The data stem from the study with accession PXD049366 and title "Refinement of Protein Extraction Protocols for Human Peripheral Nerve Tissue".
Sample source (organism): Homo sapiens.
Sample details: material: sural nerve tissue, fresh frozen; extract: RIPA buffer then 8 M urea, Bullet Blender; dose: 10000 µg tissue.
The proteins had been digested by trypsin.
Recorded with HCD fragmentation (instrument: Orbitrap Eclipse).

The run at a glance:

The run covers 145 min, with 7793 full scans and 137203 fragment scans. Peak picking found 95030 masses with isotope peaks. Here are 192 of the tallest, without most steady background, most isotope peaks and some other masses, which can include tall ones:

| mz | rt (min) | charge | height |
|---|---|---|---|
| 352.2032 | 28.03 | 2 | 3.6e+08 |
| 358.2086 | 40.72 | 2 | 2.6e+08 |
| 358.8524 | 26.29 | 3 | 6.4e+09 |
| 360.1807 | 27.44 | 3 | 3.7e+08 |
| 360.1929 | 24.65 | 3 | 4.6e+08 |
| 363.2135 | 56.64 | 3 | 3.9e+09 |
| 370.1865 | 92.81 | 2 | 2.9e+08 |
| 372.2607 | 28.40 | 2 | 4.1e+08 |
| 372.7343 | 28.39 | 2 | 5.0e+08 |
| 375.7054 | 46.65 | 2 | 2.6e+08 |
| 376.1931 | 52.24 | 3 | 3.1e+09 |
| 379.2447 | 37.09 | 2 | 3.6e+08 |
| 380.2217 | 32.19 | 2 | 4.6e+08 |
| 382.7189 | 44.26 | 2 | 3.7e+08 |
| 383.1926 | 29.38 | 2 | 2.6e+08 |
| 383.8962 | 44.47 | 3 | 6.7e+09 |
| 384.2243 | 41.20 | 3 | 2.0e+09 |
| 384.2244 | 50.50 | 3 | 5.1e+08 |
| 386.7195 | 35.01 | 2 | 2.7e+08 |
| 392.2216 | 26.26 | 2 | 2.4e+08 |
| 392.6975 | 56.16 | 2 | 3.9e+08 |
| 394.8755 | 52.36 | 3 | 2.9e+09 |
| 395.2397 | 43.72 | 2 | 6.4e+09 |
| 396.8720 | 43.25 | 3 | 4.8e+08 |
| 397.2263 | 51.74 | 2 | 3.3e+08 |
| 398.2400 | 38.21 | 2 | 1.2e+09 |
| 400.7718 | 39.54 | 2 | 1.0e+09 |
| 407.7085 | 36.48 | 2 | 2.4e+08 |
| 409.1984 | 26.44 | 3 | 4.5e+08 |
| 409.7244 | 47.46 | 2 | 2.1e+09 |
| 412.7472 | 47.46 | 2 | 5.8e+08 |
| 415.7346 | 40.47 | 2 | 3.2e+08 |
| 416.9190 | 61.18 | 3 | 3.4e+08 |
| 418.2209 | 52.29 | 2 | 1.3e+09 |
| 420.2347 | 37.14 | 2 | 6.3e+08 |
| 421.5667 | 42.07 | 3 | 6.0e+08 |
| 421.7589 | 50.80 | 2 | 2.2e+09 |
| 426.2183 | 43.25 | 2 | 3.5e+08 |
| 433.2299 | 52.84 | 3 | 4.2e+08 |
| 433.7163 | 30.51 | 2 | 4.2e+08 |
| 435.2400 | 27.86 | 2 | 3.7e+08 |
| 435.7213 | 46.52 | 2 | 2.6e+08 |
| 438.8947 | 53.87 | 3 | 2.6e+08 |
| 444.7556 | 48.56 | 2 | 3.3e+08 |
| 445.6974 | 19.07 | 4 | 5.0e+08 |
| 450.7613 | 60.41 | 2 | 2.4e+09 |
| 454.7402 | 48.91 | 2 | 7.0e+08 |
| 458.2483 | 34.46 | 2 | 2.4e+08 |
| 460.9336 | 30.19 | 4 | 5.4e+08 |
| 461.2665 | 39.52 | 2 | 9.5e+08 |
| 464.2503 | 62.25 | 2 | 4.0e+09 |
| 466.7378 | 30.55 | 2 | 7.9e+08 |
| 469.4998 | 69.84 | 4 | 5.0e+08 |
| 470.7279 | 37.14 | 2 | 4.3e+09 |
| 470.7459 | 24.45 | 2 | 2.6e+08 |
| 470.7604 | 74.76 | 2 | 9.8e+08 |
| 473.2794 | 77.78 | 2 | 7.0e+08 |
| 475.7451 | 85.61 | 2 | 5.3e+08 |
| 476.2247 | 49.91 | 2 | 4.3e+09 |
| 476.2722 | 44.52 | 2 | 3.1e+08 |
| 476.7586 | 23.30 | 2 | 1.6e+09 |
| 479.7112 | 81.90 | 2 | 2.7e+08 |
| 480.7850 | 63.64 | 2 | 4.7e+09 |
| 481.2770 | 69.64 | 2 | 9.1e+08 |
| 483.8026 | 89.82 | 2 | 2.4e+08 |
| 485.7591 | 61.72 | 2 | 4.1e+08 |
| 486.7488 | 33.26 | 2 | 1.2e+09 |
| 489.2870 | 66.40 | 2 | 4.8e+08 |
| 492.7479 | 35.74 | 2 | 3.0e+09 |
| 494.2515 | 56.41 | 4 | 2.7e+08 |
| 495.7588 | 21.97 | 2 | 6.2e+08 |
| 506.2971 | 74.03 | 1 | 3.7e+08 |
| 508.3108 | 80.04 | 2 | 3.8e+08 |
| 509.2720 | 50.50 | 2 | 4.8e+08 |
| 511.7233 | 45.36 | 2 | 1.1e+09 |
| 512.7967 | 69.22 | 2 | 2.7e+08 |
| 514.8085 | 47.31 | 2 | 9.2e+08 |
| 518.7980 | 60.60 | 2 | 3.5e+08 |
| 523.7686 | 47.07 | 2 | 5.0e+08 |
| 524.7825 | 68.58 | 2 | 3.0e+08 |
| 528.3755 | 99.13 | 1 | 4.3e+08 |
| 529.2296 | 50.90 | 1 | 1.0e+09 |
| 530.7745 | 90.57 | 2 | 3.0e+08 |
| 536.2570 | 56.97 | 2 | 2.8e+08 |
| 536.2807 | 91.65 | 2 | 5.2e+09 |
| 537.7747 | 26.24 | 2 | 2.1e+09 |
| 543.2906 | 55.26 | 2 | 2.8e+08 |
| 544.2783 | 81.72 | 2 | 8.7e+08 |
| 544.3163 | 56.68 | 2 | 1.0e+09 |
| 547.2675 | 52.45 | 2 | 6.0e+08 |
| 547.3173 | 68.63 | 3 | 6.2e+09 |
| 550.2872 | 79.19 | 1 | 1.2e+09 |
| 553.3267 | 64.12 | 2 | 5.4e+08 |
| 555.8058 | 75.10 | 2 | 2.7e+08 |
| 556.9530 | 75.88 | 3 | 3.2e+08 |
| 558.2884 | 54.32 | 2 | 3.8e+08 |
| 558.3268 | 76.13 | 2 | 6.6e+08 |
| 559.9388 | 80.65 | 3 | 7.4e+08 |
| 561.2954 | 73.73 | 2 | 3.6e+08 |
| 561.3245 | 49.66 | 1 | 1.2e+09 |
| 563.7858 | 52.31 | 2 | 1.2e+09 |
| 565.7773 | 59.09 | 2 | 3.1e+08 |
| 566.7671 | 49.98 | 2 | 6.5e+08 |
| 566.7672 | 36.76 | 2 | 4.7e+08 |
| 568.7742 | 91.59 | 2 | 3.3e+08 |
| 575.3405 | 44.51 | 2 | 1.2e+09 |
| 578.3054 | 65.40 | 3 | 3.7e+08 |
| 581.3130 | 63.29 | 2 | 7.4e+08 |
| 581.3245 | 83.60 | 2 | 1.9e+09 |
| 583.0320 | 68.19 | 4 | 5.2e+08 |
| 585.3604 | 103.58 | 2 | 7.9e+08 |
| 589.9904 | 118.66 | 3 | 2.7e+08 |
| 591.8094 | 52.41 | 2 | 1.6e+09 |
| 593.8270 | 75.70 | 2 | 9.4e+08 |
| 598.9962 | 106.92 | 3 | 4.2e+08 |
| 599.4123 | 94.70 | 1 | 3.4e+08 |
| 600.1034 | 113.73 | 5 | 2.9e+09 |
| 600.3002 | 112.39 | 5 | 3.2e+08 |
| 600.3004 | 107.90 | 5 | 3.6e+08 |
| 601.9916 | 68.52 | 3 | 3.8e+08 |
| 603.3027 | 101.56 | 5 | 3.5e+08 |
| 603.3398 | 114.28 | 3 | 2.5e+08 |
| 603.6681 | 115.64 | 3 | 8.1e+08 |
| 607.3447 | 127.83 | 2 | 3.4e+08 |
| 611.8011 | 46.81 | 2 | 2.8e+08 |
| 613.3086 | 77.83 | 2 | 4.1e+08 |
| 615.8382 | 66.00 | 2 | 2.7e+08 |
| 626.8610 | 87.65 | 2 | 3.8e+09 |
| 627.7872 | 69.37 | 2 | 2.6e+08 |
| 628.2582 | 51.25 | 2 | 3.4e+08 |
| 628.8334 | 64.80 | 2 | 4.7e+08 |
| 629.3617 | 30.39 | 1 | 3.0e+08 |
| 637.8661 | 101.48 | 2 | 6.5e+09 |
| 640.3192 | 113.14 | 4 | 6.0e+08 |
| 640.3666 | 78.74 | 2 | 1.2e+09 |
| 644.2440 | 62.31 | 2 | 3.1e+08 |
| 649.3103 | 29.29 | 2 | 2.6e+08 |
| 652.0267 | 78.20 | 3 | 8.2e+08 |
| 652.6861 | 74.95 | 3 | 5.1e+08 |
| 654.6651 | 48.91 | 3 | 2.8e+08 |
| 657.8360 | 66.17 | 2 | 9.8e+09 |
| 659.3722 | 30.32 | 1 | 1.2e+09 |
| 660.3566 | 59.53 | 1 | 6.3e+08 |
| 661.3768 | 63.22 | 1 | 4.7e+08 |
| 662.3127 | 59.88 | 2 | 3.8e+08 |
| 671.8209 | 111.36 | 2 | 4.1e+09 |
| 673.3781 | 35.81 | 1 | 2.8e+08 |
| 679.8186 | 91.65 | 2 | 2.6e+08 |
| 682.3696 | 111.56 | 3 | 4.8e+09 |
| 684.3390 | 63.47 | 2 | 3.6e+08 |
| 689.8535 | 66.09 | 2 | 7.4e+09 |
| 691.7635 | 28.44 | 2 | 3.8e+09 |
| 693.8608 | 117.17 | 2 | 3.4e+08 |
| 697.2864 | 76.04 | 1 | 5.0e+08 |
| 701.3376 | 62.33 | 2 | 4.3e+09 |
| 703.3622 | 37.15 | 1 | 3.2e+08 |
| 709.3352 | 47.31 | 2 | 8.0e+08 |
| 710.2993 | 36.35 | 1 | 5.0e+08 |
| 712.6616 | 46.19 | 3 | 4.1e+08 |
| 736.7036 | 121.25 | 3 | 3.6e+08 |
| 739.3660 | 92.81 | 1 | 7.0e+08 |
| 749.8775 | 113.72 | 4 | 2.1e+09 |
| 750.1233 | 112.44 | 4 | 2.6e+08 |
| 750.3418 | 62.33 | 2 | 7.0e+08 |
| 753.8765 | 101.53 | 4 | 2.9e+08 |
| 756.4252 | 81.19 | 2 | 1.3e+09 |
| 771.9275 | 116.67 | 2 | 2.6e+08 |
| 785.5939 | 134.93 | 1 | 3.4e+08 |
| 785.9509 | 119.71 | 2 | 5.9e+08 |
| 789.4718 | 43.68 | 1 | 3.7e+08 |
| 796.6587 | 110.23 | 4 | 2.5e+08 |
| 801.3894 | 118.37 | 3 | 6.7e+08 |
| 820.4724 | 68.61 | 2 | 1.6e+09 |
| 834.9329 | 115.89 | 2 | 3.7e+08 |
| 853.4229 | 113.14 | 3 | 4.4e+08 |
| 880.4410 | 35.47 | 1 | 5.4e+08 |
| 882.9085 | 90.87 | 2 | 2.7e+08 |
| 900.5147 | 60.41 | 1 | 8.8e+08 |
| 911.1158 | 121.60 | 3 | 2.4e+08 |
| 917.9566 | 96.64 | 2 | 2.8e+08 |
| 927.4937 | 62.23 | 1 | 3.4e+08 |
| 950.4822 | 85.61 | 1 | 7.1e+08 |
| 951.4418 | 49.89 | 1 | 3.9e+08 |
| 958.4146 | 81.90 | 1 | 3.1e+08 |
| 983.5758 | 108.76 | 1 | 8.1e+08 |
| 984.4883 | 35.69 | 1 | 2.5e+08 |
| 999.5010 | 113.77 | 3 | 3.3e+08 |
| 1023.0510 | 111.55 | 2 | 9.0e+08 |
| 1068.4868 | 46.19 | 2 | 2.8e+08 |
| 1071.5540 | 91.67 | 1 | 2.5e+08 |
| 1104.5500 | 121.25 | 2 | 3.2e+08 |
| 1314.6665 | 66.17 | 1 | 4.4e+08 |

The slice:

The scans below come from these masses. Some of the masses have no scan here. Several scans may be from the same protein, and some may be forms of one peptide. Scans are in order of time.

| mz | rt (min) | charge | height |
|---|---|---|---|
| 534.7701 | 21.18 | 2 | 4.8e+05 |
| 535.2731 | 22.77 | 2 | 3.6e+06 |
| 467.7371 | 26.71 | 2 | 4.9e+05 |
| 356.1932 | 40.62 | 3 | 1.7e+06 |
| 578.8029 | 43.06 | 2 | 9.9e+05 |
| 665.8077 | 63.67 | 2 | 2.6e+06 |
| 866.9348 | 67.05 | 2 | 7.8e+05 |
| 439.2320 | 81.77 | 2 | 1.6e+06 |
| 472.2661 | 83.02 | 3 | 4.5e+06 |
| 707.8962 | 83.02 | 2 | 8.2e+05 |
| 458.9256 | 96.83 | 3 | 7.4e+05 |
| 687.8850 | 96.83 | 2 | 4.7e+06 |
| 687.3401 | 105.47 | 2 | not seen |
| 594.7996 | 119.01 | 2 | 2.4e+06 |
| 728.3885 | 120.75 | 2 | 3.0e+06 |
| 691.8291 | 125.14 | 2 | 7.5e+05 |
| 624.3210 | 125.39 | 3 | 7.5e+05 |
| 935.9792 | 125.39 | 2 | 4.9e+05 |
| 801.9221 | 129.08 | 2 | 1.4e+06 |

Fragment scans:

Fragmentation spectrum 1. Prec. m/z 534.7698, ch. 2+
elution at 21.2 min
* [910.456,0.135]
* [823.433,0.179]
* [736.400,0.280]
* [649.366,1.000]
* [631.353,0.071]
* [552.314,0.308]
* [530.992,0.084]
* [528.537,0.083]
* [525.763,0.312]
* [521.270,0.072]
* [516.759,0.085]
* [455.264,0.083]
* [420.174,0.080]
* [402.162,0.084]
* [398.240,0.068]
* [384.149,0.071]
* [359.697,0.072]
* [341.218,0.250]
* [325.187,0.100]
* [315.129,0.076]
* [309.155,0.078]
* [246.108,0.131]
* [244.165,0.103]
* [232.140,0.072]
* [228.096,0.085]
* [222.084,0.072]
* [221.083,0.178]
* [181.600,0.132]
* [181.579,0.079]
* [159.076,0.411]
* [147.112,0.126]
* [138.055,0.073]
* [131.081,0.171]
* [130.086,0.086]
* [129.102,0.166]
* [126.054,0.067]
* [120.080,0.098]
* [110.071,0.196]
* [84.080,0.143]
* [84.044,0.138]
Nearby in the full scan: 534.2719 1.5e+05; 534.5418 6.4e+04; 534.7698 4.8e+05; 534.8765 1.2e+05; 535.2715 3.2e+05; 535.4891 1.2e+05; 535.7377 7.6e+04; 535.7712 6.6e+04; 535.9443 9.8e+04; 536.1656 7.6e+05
Suggested sequence: TGSSSPPGGPPK (0.99)
Source protein: Paxillin (PXN, P49023)
Annotation: 147.112 y1, 244.165 y2, 341.218 y3, 398.240 y4, 455.264 y5, 552.314 y6, 649.366 y7, 325.187 y7²⁺, 736.400 y8, 823.433 y9, 910.456 y10, 159.076 b2, 246.108 b3, 420.174 b5, 129.102 y1-H2O, 130.086 y1-NH3, 359.697 y8-H2O²⁺, 228.096 b3-H2O, 315.129 b4-H2O, 402.162 b5-H2O, 131.081 a2, 525.763 prec-H2O²⁺, 309.155 internal PPGG, 84.080 immonium K-NH3

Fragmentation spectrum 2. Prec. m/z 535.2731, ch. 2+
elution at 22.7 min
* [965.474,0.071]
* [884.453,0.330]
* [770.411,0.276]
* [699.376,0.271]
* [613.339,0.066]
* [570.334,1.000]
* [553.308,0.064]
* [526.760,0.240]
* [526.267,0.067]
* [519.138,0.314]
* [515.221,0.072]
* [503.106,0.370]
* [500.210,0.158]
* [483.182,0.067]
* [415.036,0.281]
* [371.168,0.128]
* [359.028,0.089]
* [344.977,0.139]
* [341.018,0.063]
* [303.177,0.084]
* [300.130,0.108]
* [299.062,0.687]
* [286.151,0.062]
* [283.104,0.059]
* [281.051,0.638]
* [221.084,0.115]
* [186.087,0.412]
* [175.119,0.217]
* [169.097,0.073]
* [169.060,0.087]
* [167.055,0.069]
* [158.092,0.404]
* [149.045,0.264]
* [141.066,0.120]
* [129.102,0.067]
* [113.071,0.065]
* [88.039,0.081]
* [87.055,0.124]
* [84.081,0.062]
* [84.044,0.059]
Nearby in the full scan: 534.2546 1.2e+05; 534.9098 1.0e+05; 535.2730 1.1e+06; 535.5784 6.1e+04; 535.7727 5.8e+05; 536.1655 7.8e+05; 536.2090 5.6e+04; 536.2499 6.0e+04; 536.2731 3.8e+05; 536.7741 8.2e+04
Suggested sequence: NANAEPAVQR (0.99)
Source protein: CD99 antigen (CD99, P14209)
Annotation: 175.119 y1, 303.177 y2, 570.334 y5, 699.376 y6, 770.411 y7, 884.453 y8, 186.087 b2, 300.130 b3, 371.168 b4, 500.210 b5, 286.151 y2-NH3, 553.308 y5-NH3, 169.060 b2-NH3, 283.104 b3-NH3, 483.182 b5-NH3, 87.055 a1, 158.092 a2, 526.267 prec-H2O²⁺, 526.760 prec-NH3²⁺, 169.097 internal PA, 84.044 immonium E-H2O

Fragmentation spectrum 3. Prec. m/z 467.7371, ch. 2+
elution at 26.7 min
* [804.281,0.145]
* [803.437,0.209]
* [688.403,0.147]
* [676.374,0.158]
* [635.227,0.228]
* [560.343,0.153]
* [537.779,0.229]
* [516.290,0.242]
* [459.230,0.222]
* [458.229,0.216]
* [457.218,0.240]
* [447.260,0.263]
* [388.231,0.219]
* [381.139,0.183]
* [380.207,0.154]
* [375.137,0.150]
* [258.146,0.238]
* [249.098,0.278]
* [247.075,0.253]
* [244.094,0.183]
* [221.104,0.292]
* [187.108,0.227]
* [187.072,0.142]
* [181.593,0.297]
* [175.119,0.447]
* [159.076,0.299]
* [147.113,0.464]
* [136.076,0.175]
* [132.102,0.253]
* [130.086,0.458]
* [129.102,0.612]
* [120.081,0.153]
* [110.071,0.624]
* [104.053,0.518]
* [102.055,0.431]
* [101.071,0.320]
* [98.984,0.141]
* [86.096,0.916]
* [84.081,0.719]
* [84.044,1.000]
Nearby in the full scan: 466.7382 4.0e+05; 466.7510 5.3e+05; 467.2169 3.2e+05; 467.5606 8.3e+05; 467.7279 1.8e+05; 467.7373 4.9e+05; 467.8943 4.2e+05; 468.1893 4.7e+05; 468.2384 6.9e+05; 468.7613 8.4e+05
Suggested sequence: MDQITAQK (0.99)
Source protein: Synaptopodin-2 (SYNPO2, Q9UMS6)
Annotation: 147.113 y1, 447.260 y4, 560.343 y5, 688.403 y6, 803.437 y7, 247.075 b2, 375.137 b3, 129.102 y1-H2O, 130.086 y1-NH3, 258.146 y2-NH3, 459.230 prec-NH3²⁺, 458.229 internal DQIT, 84.044 immonium Q-NH3, 84.081 immonium K-NH3, 86.096 immonium L/I, 101.071 immonium Q, 104.053 immonium M

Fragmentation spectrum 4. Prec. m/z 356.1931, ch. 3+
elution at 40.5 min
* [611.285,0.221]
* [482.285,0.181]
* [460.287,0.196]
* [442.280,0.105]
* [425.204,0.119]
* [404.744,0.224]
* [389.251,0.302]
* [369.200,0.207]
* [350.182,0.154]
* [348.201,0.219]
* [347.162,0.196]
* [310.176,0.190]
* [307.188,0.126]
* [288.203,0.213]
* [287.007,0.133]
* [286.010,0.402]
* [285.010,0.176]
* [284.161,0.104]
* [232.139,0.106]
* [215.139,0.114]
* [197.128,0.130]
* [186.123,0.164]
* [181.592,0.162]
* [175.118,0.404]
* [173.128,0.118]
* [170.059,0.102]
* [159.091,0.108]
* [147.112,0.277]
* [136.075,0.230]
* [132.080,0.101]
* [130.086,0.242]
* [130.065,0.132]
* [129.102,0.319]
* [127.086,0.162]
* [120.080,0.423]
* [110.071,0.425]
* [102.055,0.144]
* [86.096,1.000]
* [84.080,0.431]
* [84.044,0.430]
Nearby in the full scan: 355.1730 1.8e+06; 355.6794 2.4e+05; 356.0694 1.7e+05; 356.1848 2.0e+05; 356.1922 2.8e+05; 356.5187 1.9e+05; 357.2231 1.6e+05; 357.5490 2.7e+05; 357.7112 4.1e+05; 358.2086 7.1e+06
Suggested sequence: EEINVLHGR (0.99)
Source protein: Fibroleukin (FGL2, Q14314)
Annotation: 175.118 y1, 232.139 y2, 369.200 y3, 482.285 y4, 348.201 y6²⁺, 404.744 y7²⁺, 102.055 a1, 84.044 immonium E-H2O, 86.096 immonium L/I, 110.071 immonium H

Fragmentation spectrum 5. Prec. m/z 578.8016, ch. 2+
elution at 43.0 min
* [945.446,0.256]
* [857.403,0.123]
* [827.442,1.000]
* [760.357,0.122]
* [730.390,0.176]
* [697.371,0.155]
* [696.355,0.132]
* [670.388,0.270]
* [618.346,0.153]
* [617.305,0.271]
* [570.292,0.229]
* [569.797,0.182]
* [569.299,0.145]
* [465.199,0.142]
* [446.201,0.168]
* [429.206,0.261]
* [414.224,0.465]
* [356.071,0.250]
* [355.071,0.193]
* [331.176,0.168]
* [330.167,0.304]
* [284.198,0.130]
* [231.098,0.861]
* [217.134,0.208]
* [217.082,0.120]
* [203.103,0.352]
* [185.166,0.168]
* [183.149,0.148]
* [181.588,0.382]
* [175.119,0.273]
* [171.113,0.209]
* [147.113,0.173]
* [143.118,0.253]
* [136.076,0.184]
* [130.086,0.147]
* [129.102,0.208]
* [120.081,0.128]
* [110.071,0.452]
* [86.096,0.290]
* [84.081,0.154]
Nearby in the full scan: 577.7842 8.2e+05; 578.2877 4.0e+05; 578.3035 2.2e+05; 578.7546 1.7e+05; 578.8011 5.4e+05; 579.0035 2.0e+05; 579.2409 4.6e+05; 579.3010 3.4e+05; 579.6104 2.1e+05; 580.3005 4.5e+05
Suggested sequence: TEVPLAENQR (0.99)
Source protein: Synaptopodin-2 (SYNPO2, Q9UMS6)
Annotation: 175.119 y1, 617.305 y5, 730.390 y6, 827.442 y7, 414.224 y7²⁺, 231.098 b2, 330.167 b3, 203.103 a2, 569.797 prec-H2O²⁺, 570.292 prec-NH3²⁺, 86.096 immonium L/I

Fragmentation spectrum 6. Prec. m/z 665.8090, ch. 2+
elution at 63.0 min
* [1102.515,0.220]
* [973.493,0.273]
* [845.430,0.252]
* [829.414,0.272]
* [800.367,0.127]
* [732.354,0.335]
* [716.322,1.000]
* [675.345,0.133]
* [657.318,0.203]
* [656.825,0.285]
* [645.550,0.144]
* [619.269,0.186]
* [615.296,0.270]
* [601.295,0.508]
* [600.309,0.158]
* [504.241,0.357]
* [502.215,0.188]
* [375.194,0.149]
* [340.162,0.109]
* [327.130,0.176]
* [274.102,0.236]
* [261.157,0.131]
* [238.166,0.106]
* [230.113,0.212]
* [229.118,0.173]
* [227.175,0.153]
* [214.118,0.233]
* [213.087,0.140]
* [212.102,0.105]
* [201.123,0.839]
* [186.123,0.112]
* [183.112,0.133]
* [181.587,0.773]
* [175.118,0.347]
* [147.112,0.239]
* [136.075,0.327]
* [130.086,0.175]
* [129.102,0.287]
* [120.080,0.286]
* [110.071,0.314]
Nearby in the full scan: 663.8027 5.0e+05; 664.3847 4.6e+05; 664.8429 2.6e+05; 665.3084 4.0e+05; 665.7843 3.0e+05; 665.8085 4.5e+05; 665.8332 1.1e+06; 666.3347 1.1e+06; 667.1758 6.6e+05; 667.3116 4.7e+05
Suggested sequence: DLSDALPDNENK (0.99)
Source protein: CD99 antigen (CD99, P14209)
Annotation: 147.112 y1, 261.157 y2, 504.241 y4, 619.269 y5, 716.322 y6, 829.414 y7, 1102.515 y10, 229.118 b2, 502.215 b5, 615.296 b6, 129.102 y1-H2O, 130.086 y1-NH3, 201.123 a2, 274.102 internal SDA, 327.130 internal PDN

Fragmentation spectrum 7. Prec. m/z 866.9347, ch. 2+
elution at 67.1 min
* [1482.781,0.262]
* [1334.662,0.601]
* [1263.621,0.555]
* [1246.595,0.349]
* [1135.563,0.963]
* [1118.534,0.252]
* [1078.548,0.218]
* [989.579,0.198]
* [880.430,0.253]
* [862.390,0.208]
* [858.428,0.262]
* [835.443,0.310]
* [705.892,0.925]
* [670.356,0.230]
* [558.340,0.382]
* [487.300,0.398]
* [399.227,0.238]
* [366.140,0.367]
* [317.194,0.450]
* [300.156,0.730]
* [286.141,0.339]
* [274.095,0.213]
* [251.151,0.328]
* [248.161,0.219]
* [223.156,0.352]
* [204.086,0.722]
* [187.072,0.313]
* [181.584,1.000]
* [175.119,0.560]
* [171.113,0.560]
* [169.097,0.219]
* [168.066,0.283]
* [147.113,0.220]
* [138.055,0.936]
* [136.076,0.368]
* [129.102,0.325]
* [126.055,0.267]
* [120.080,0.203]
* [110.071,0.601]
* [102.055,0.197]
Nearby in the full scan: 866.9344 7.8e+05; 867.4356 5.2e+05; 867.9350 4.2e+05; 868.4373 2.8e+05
Suggested sequence: LGEVAQGNENYAGIAAR (0.99)
Source protein: Talin-1 (TLN1, Q9Y490)
Annotation: 175.119 y1, 317.194 y3, 487.300 y5, 558.340 y6, 835.443 y8, 1078.548 y10, 1135.563 y11, 1263.621 y12, 1334.662 y13, 171.113 b2, 300.156 b3, 399.227 b4, 1118.534 y11-NH3, 1246.595 y12-NH3, 880.430 b9-H2O, 858.428 prec-NH3²⁺, 187.072 internal GE, 286.141 internal GEV, 102.055 immonium E, 136.076 immonium Y

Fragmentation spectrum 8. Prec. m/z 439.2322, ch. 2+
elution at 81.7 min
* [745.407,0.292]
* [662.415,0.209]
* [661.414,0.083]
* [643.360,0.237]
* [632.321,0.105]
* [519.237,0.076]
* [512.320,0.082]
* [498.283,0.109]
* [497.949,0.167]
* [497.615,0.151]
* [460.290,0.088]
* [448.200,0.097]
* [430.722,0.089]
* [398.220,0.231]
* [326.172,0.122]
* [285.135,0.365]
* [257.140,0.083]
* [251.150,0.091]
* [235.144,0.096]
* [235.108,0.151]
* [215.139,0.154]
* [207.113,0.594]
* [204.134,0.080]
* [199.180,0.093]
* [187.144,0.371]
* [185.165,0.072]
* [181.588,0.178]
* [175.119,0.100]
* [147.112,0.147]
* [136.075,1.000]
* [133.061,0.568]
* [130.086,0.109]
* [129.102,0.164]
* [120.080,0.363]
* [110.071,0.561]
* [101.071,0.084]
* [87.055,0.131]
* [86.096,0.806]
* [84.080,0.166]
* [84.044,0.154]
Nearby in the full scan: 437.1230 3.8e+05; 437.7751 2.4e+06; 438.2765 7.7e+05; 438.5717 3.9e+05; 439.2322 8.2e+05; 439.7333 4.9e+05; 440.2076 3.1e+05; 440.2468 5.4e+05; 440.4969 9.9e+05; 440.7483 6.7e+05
Suggested sequence: AYFHLLN (0.80)
Source protein: Plastin-3 (PLS3, P13797) (or a close relative), if the peptide is right
Annotation: 133.061 y1, 643.360 y5, 235.108 b2, 519.237 b4, 632.321 b5, 745.407 b6, 207.113 a2, 430.722 prec-NH3²⁺, 251.150 internal HL, 257.140 internal FH-CO, 285.135 internal FH, 398.220 internal FHL, 448.200 internal YFH, 86.096 immonium L/I, 87.055 immonium N, 110.071 immonium H, 120.080 immonium F, 136.075 immonium Y

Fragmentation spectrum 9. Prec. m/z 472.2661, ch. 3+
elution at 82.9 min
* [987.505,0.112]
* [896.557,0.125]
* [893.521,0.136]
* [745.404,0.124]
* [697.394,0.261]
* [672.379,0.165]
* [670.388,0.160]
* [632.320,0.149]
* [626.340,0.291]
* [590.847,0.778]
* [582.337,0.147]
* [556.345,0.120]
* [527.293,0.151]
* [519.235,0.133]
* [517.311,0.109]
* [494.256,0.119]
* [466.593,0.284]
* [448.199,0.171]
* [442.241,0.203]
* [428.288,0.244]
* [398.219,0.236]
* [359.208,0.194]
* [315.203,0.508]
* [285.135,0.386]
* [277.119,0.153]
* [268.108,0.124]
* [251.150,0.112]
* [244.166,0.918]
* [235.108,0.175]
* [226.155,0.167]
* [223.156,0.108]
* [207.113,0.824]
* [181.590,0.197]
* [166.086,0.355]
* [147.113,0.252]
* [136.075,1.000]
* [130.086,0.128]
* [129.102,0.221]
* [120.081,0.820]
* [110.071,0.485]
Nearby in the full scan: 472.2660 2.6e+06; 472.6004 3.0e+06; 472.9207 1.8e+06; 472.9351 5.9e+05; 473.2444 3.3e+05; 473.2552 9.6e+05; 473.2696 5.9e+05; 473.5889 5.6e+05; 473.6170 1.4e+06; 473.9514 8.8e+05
Suggested sequence: AYFHLLNQIAPK (0.99)
Source protein: Plastin-3 (PLS3, P13797) (or a close relative)
Annotation: 147.113 y1, 244.166 y2, 315.203 y3, 428.288 y4, 556.345 y5, 670.388 y6, 896.557 y8, 517.311 y9²⁺, 590.847 y10²⁺, 672.379 y11²⁺, 235.108 b2, 519.235 b4, 632.320 b5, 745.404 b6, 987.505 b8, 494.256 b8²⁺, 129.102 y1-H2O, 130.086 y1-NH3, 226.155 y2-H2O, 582.337 y10-NH3²⁺, 207.113 a2, 466.593 prec-NH3³⁺, 223.156 internal HL-CO, 251.150 internal HL, 285.135 internal FH, 398.219 internal FHL, 448.199 internal YFH, 110.071 immonium H, 120.081 immonium F, 136.075 immonium Y

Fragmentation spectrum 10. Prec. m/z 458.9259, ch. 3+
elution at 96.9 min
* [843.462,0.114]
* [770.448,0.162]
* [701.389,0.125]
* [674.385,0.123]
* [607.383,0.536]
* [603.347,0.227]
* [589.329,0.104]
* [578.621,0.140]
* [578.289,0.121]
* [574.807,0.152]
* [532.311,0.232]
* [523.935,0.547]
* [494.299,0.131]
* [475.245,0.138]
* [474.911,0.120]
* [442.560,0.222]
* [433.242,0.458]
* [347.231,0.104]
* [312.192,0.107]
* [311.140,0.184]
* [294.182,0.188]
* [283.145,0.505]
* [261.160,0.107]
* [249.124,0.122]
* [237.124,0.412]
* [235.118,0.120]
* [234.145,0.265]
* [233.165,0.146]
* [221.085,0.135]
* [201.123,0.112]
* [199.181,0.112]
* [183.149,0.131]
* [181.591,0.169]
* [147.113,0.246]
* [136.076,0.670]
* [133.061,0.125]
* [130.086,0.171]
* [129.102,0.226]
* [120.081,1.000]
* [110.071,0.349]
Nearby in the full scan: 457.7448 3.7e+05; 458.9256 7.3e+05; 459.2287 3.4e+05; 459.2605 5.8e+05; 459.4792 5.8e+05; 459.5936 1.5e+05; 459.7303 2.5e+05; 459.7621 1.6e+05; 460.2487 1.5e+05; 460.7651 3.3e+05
Suggested sequence: FEPLTLAAVGAASK (0.90)
Source protein: Talin-1 (TLN1, Q9Y490)
Annotation: 147.113 y1, 234.145 y2, 433.242 y5, 532.311 y6, 603.347 y7, 674.385 y8, 701.389 b6, 843.462 b8, 129.102 y1-H2O, 130.086 y1-NH3, 770.448 y9-NH3, 249.124 a2, 294.182 internal PLT-H2O, 312.192 internal PLT, 120.081 immonium F

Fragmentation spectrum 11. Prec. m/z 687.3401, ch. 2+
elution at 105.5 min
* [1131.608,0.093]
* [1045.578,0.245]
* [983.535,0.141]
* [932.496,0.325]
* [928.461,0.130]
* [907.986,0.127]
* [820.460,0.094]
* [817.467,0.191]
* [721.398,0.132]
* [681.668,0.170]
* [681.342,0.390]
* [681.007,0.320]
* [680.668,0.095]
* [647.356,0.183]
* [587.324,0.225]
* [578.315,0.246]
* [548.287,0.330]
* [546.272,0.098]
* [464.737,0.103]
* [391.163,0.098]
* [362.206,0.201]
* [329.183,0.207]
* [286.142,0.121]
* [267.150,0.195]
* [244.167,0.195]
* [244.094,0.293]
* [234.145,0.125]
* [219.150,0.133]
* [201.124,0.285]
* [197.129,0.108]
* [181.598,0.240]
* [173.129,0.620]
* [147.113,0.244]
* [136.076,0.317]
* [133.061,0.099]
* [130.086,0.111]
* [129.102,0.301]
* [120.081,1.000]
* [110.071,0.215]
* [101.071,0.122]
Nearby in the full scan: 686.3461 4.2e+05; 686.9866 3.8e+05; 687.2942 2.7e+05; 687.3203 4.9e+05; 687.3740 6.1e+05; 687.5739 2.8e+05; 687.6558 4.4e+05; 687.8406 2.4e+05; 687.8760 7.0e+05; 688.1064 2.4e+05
Suggested sequence: DQFYVANEFLK (0.99)
Source protein: Fibroleukin (FGL2, Q14314)
Annotation: 147.113 y1, 721.398 y6, 820.460 y7, 983.535 y8, 244.094 b2, 391.163 b3, 129.102 y1-H2O, 130.086 y1-NH3, 101.071 immonium Q, 120.081 immonium F, 136.076 immonium Y

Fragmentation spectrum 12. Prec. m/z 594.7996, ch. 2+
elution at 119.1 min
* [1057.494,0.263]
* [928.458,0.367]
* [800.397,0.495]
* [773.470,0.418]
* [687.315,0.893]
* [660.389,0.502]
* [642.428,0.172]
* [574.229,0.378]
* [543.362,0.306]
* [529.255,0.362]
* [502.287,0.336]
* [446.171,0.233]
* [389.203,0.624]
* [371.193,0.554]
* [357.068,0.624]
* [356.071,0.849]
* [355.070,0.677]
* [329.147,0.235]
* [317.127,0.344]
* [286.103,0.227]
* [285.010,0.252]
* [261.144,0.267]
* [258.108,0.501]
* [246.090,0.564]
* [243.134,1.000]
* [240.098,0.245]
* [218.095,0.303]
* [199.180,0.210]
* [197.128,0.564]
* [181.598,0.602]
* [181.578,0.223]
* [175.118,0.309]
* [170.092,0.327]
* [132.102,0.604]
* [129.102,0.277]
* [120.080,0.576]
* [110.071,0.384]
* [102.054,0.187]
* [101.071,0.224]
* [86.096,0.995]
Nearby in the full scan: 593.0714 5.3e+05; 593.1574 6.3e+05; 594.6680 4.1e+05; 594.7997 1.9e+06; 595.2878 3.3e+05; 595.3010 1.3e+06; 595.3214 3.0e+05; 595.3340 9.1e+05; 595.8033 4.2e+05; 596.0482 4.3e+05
Suggested sequence: NMAEQIIQEI (0.99)
Source protein: Transketolase (TKT, P29401)
Annotation: 132.102 y1, 261.144 y2, 389.203 y3, 502.287 y4, 246.090 b2, 317.127 b3, 446.171 b4, 574.229 b5, 687.315 b6, 800.397 b7, 928.458 b8, 1057.494 b9, 243.134 y2-H2O, 371.193 y3-H2O, 218.095 a2, 240.098 internal EQ-H2O, 258.108 internal EQ, 329.147 internal AEQ, 86.096 immonium L/I, 101.071 immonium Q, 102.054 immonium E

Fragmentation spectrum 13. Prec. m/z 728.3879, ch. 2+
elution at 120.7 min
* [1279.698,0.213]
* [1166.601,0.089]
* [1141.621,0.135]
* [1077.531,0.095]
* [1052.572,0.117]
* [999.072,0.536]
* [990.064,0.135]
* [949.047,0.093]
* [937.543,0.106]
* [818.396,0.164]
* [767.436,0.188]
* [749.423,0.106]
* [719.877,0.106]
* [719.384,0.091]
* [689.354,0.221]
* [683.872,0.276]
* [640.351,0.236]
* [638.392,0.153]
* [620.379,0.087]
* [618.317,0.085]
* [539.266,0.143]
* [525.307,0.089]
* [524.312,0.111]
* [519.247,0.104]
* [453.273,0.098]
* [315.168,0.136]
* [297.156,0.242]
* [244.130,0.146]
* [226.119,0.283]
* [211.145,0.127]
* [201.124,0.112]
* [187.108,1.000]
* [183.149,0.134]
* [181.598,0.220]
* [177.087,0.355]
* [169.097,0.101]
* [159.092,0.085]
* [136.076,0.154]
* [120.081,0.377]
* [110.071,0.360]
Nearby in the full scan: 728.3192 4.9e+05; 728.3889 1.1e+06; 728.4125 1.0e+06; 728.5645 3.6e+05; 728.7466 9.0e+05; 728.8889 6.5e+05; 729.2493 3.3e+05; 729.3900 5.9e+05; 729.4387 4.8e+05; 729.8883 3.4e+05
Suggested sequence: AATAPLLEAVDNLSA (0.99)
Source protein: Talin-1 (TLN1, Q9Y490)
Annotation: 177.087 y2, 519.247 y5, 618.317 y6, 689.354 y7, 818.396 y8, 1141.621 y11, 244.130 b3, 315.168 b4, 525.307 b6, 638.392 b7, 767.436 b8, 937.543 b10, 1052.572 b11, 1279.698 b13, 226.119 b3-H2O, 297.156 b4-H2O, 620.379 b7-H2O, 749.423 b8-H2O, 719.384 prec-H2O²⁺, 719.877 prec-NH3²⁺, 169.097 internal AP, 183.149 internal PL-CO, 201.124 internal LS, 211.145 internal PL, 453.273 internal PLLE, 524.312 internal PLLEA

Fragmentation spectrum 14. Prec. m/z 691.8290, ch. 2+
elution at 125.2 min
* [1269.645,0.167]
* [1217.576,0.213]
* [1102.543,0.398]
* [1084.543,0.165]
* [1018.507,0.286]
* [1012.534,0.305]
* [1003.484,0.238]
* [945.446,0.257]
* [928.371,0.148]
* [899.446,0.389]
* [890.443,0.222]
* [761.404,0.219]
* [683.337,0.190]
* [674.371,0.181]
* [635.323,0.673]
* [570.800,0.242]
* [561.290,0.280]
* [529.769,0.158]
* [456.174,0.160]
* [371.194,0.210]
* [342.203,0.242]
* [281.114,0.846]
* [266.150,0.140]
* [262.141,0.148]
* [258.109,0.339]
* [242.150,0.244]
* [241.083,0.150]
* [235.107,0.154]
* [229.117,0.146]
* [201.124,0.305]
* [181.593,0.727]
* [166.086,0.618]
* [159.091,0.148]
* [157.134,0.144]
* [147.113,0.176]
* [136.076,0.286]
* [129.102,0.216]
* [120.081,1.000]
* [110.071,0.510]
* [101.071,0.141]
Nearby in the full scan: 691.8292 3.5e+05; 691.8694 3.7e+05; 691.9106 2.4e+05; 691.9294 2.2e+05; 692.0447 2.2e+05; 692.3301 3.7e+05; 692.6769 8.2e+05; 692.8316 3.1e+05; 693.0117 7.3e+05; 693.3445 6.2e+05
Suggested sequence: LDLLSDTNMVDF (0.99)
Source protein: Eukaryotic translation initiation factor 3 subunit E (EIF3E, P60228)
Annotation: 166.086 y1, 281.114 y2, 928.371 y8, 229.117 b2, 342.203 b3, 1003.484 b9, 1102.543 b10, 1217.576 b11, 1084.543 b10-H2O, 201.124 a2, 120.081 immonium F

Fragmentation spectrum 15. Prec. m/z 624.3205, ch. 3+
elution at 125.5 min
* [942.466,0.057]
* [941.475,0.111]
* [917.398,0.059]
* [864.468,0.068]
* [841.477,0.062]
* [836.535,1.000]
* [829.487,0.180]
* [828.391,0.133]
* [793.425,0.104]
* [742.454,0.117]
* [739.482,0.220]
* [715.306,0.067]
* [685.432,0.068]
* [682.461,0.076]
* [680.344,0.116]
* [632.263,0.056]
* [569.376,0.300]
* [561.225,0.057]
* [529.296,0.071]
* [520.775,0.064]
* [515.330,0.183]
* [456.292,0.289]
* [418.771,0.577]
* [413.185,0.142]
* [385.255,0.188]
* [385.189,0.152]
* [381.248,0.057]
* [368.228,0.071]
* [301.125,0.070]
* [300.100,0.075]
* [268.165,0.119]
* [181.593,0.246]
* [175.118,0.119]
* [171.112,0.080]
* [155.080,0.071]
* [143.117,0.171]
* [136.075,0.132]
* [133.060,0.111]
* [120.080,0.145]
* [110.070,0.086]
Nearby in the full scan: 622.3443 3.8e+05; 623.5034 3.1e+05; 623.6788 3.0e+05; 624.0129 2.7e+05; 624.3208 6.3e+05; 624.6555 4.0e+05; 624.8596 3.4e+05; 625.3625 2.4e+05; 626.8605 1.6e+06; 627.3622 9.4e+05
Suggested sequence: AVSSAIAQLLGEVAQGNEN (0.90)
Source protein: Talin-1 (TLN1, Q9Y490)
Annotation: 133.060 y1, 561.225 y5, 632.263 y6, 917.398 y9, 171.112 b2, 529.296 b6, 841.477 b9, 143.117 a2

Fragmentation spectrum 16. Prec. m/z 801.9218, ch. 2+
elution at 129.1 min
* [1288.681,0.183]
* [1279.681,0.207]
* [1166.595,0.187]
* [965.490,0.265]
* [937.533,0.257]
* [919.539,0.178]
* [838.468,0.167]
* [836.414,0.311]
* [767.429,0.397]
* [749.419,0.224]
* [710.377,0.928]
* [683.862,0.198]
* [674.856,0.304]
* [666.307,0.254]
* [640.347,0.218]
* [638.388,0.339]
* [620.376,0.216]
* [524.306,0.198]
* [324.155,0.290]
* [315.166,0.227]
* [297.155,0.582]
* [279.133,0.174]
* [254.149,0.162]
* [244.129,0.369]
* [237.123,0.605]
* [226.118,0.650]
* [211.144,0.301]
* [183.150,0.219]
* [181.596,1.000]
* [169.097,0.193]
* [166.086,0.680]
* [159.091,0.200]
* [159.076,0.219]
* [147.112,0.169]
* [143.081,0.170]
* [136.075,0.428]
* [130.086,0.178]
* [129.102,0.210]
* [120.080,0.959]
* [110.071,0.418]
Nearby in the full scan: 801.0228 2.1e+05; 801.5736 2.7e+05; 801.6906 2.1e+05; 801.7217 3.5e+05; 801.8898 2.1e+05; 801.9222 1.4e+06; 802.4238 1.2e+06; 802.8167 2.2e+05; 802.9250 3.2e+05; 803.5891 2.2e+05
Compared with scan 13, the neutral mass is about 147.07 Da heavier. The peaks in common include scan 13's b3, b4, b7, b8, b10 and b13. Moved by the same mass: scan 13's y2 to 324.155 (y3 here), y5 to 666.307 (y6 here), y7 to 836.414 (y8 here), y11 to 1288.681 (y12 here).
Suggested sequence: AATAPLLEAVDNLSAF (0.99)
Source protein: Talin-1 (TLN1, Q9Y490)
Annotation: 166.086 y1, 237.123 y2, 324.155 y3, 666.307 y6, 836.414 y8, 1288.681 y12, 143.081 b2, 244.129 b3, 315.166 b4, 638.388 b7, 767.429 b8, 838.468 b9, 937.533 b10, 1166.595 b12, 1279.681 b13, 226.118 b3-H2O, 297.155 b4-H2O, 620.376 b7-H2O, 749.419 b8-H2O, 159.076 internal SA, 169.097 internal AP, 183.150 internal PL-CO, 211.144 internal PL, 524.306 internal PLLEA, 120.080 immonium F

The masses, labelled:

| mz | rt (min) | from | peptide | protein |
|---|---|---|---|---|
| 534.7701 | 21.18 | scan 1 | TGSSSPPGGPPK | PXN |
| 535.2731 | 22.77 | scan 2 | NANAEPAVQR | CD99 |
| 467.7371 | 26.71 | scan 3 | MDQITAQK | SYNPO2 |
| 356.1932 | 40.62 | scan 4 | EEINVLHGR | FGL2 |
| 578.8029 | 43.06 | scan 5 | TEVPLAENQR | SYNPO2 |
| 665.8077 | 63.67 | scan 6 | DLSDALPDNENK | CD99 |
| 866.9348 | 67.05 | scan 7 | LGEVAQGNENYAGIAAR | TLN1 |
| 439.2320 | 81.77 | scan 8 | AYFHLLN (uncertain) | PLS3 (or a close relative), if the peptide is right |
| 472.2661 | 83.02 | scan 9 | AYFHLLNQIAPK | PLS3 (or a close relative) |
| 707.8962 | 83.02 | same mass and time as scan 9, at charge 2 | AYFHLLNQIAPK | PLS3 (or a close relative) |
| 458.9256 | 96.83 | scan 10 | FEPLTLAAVGAASK | TLN1 |
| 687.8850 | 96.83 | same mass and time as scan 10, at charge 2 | FEPLTLAAVGAASK | TLN1 |
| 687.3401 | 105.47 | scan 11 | DQFYVANEFLK | FGL2 |
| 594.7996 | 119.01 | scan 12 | NMAEQIIQEI | TKT |
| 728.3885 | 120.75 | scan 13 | AATAPLLEAVDNLSA | TLN1 |
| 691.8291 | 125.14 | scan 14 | LDLLSDTNMVDF | EIF3E |
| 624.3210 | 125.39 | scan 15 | AVSSAIAQLLGEVAQGNEN | TLN1 |
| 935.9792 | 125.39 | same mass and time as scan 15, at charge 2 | AVSSAIAQLLGEVAQGNEN | TLN1 |
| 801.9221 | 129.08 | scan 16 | AATAPLLEAVDNLSAF | TLN1 |

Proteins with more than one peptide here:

- Scans 2 and 6: 2 peptides of CD99 antigen (CD99, P14209). These scans cover residues 27-38 and 171-180 of its 185 residues.
- Scans 3 and 5: 2 peptides of Synaptopodin-2 (SYNPO2, Q9UMS6). These scans cover residues 138-147 and 502-509 of its 1093 residues.
- Scans 4 and 11: 2 peptides of Fibroleukin (FGL2, Q14314). These scans cover residues 149-157 and 317-327 of its 439 residues.
- Scans 7, 10, 13, 15 and 16: 5 peptides of Talin-1 (TLN1, Q9Y490). These scans cover residues 1097-1122, 1560-1575 and 1738-1751 of its 2541 residues.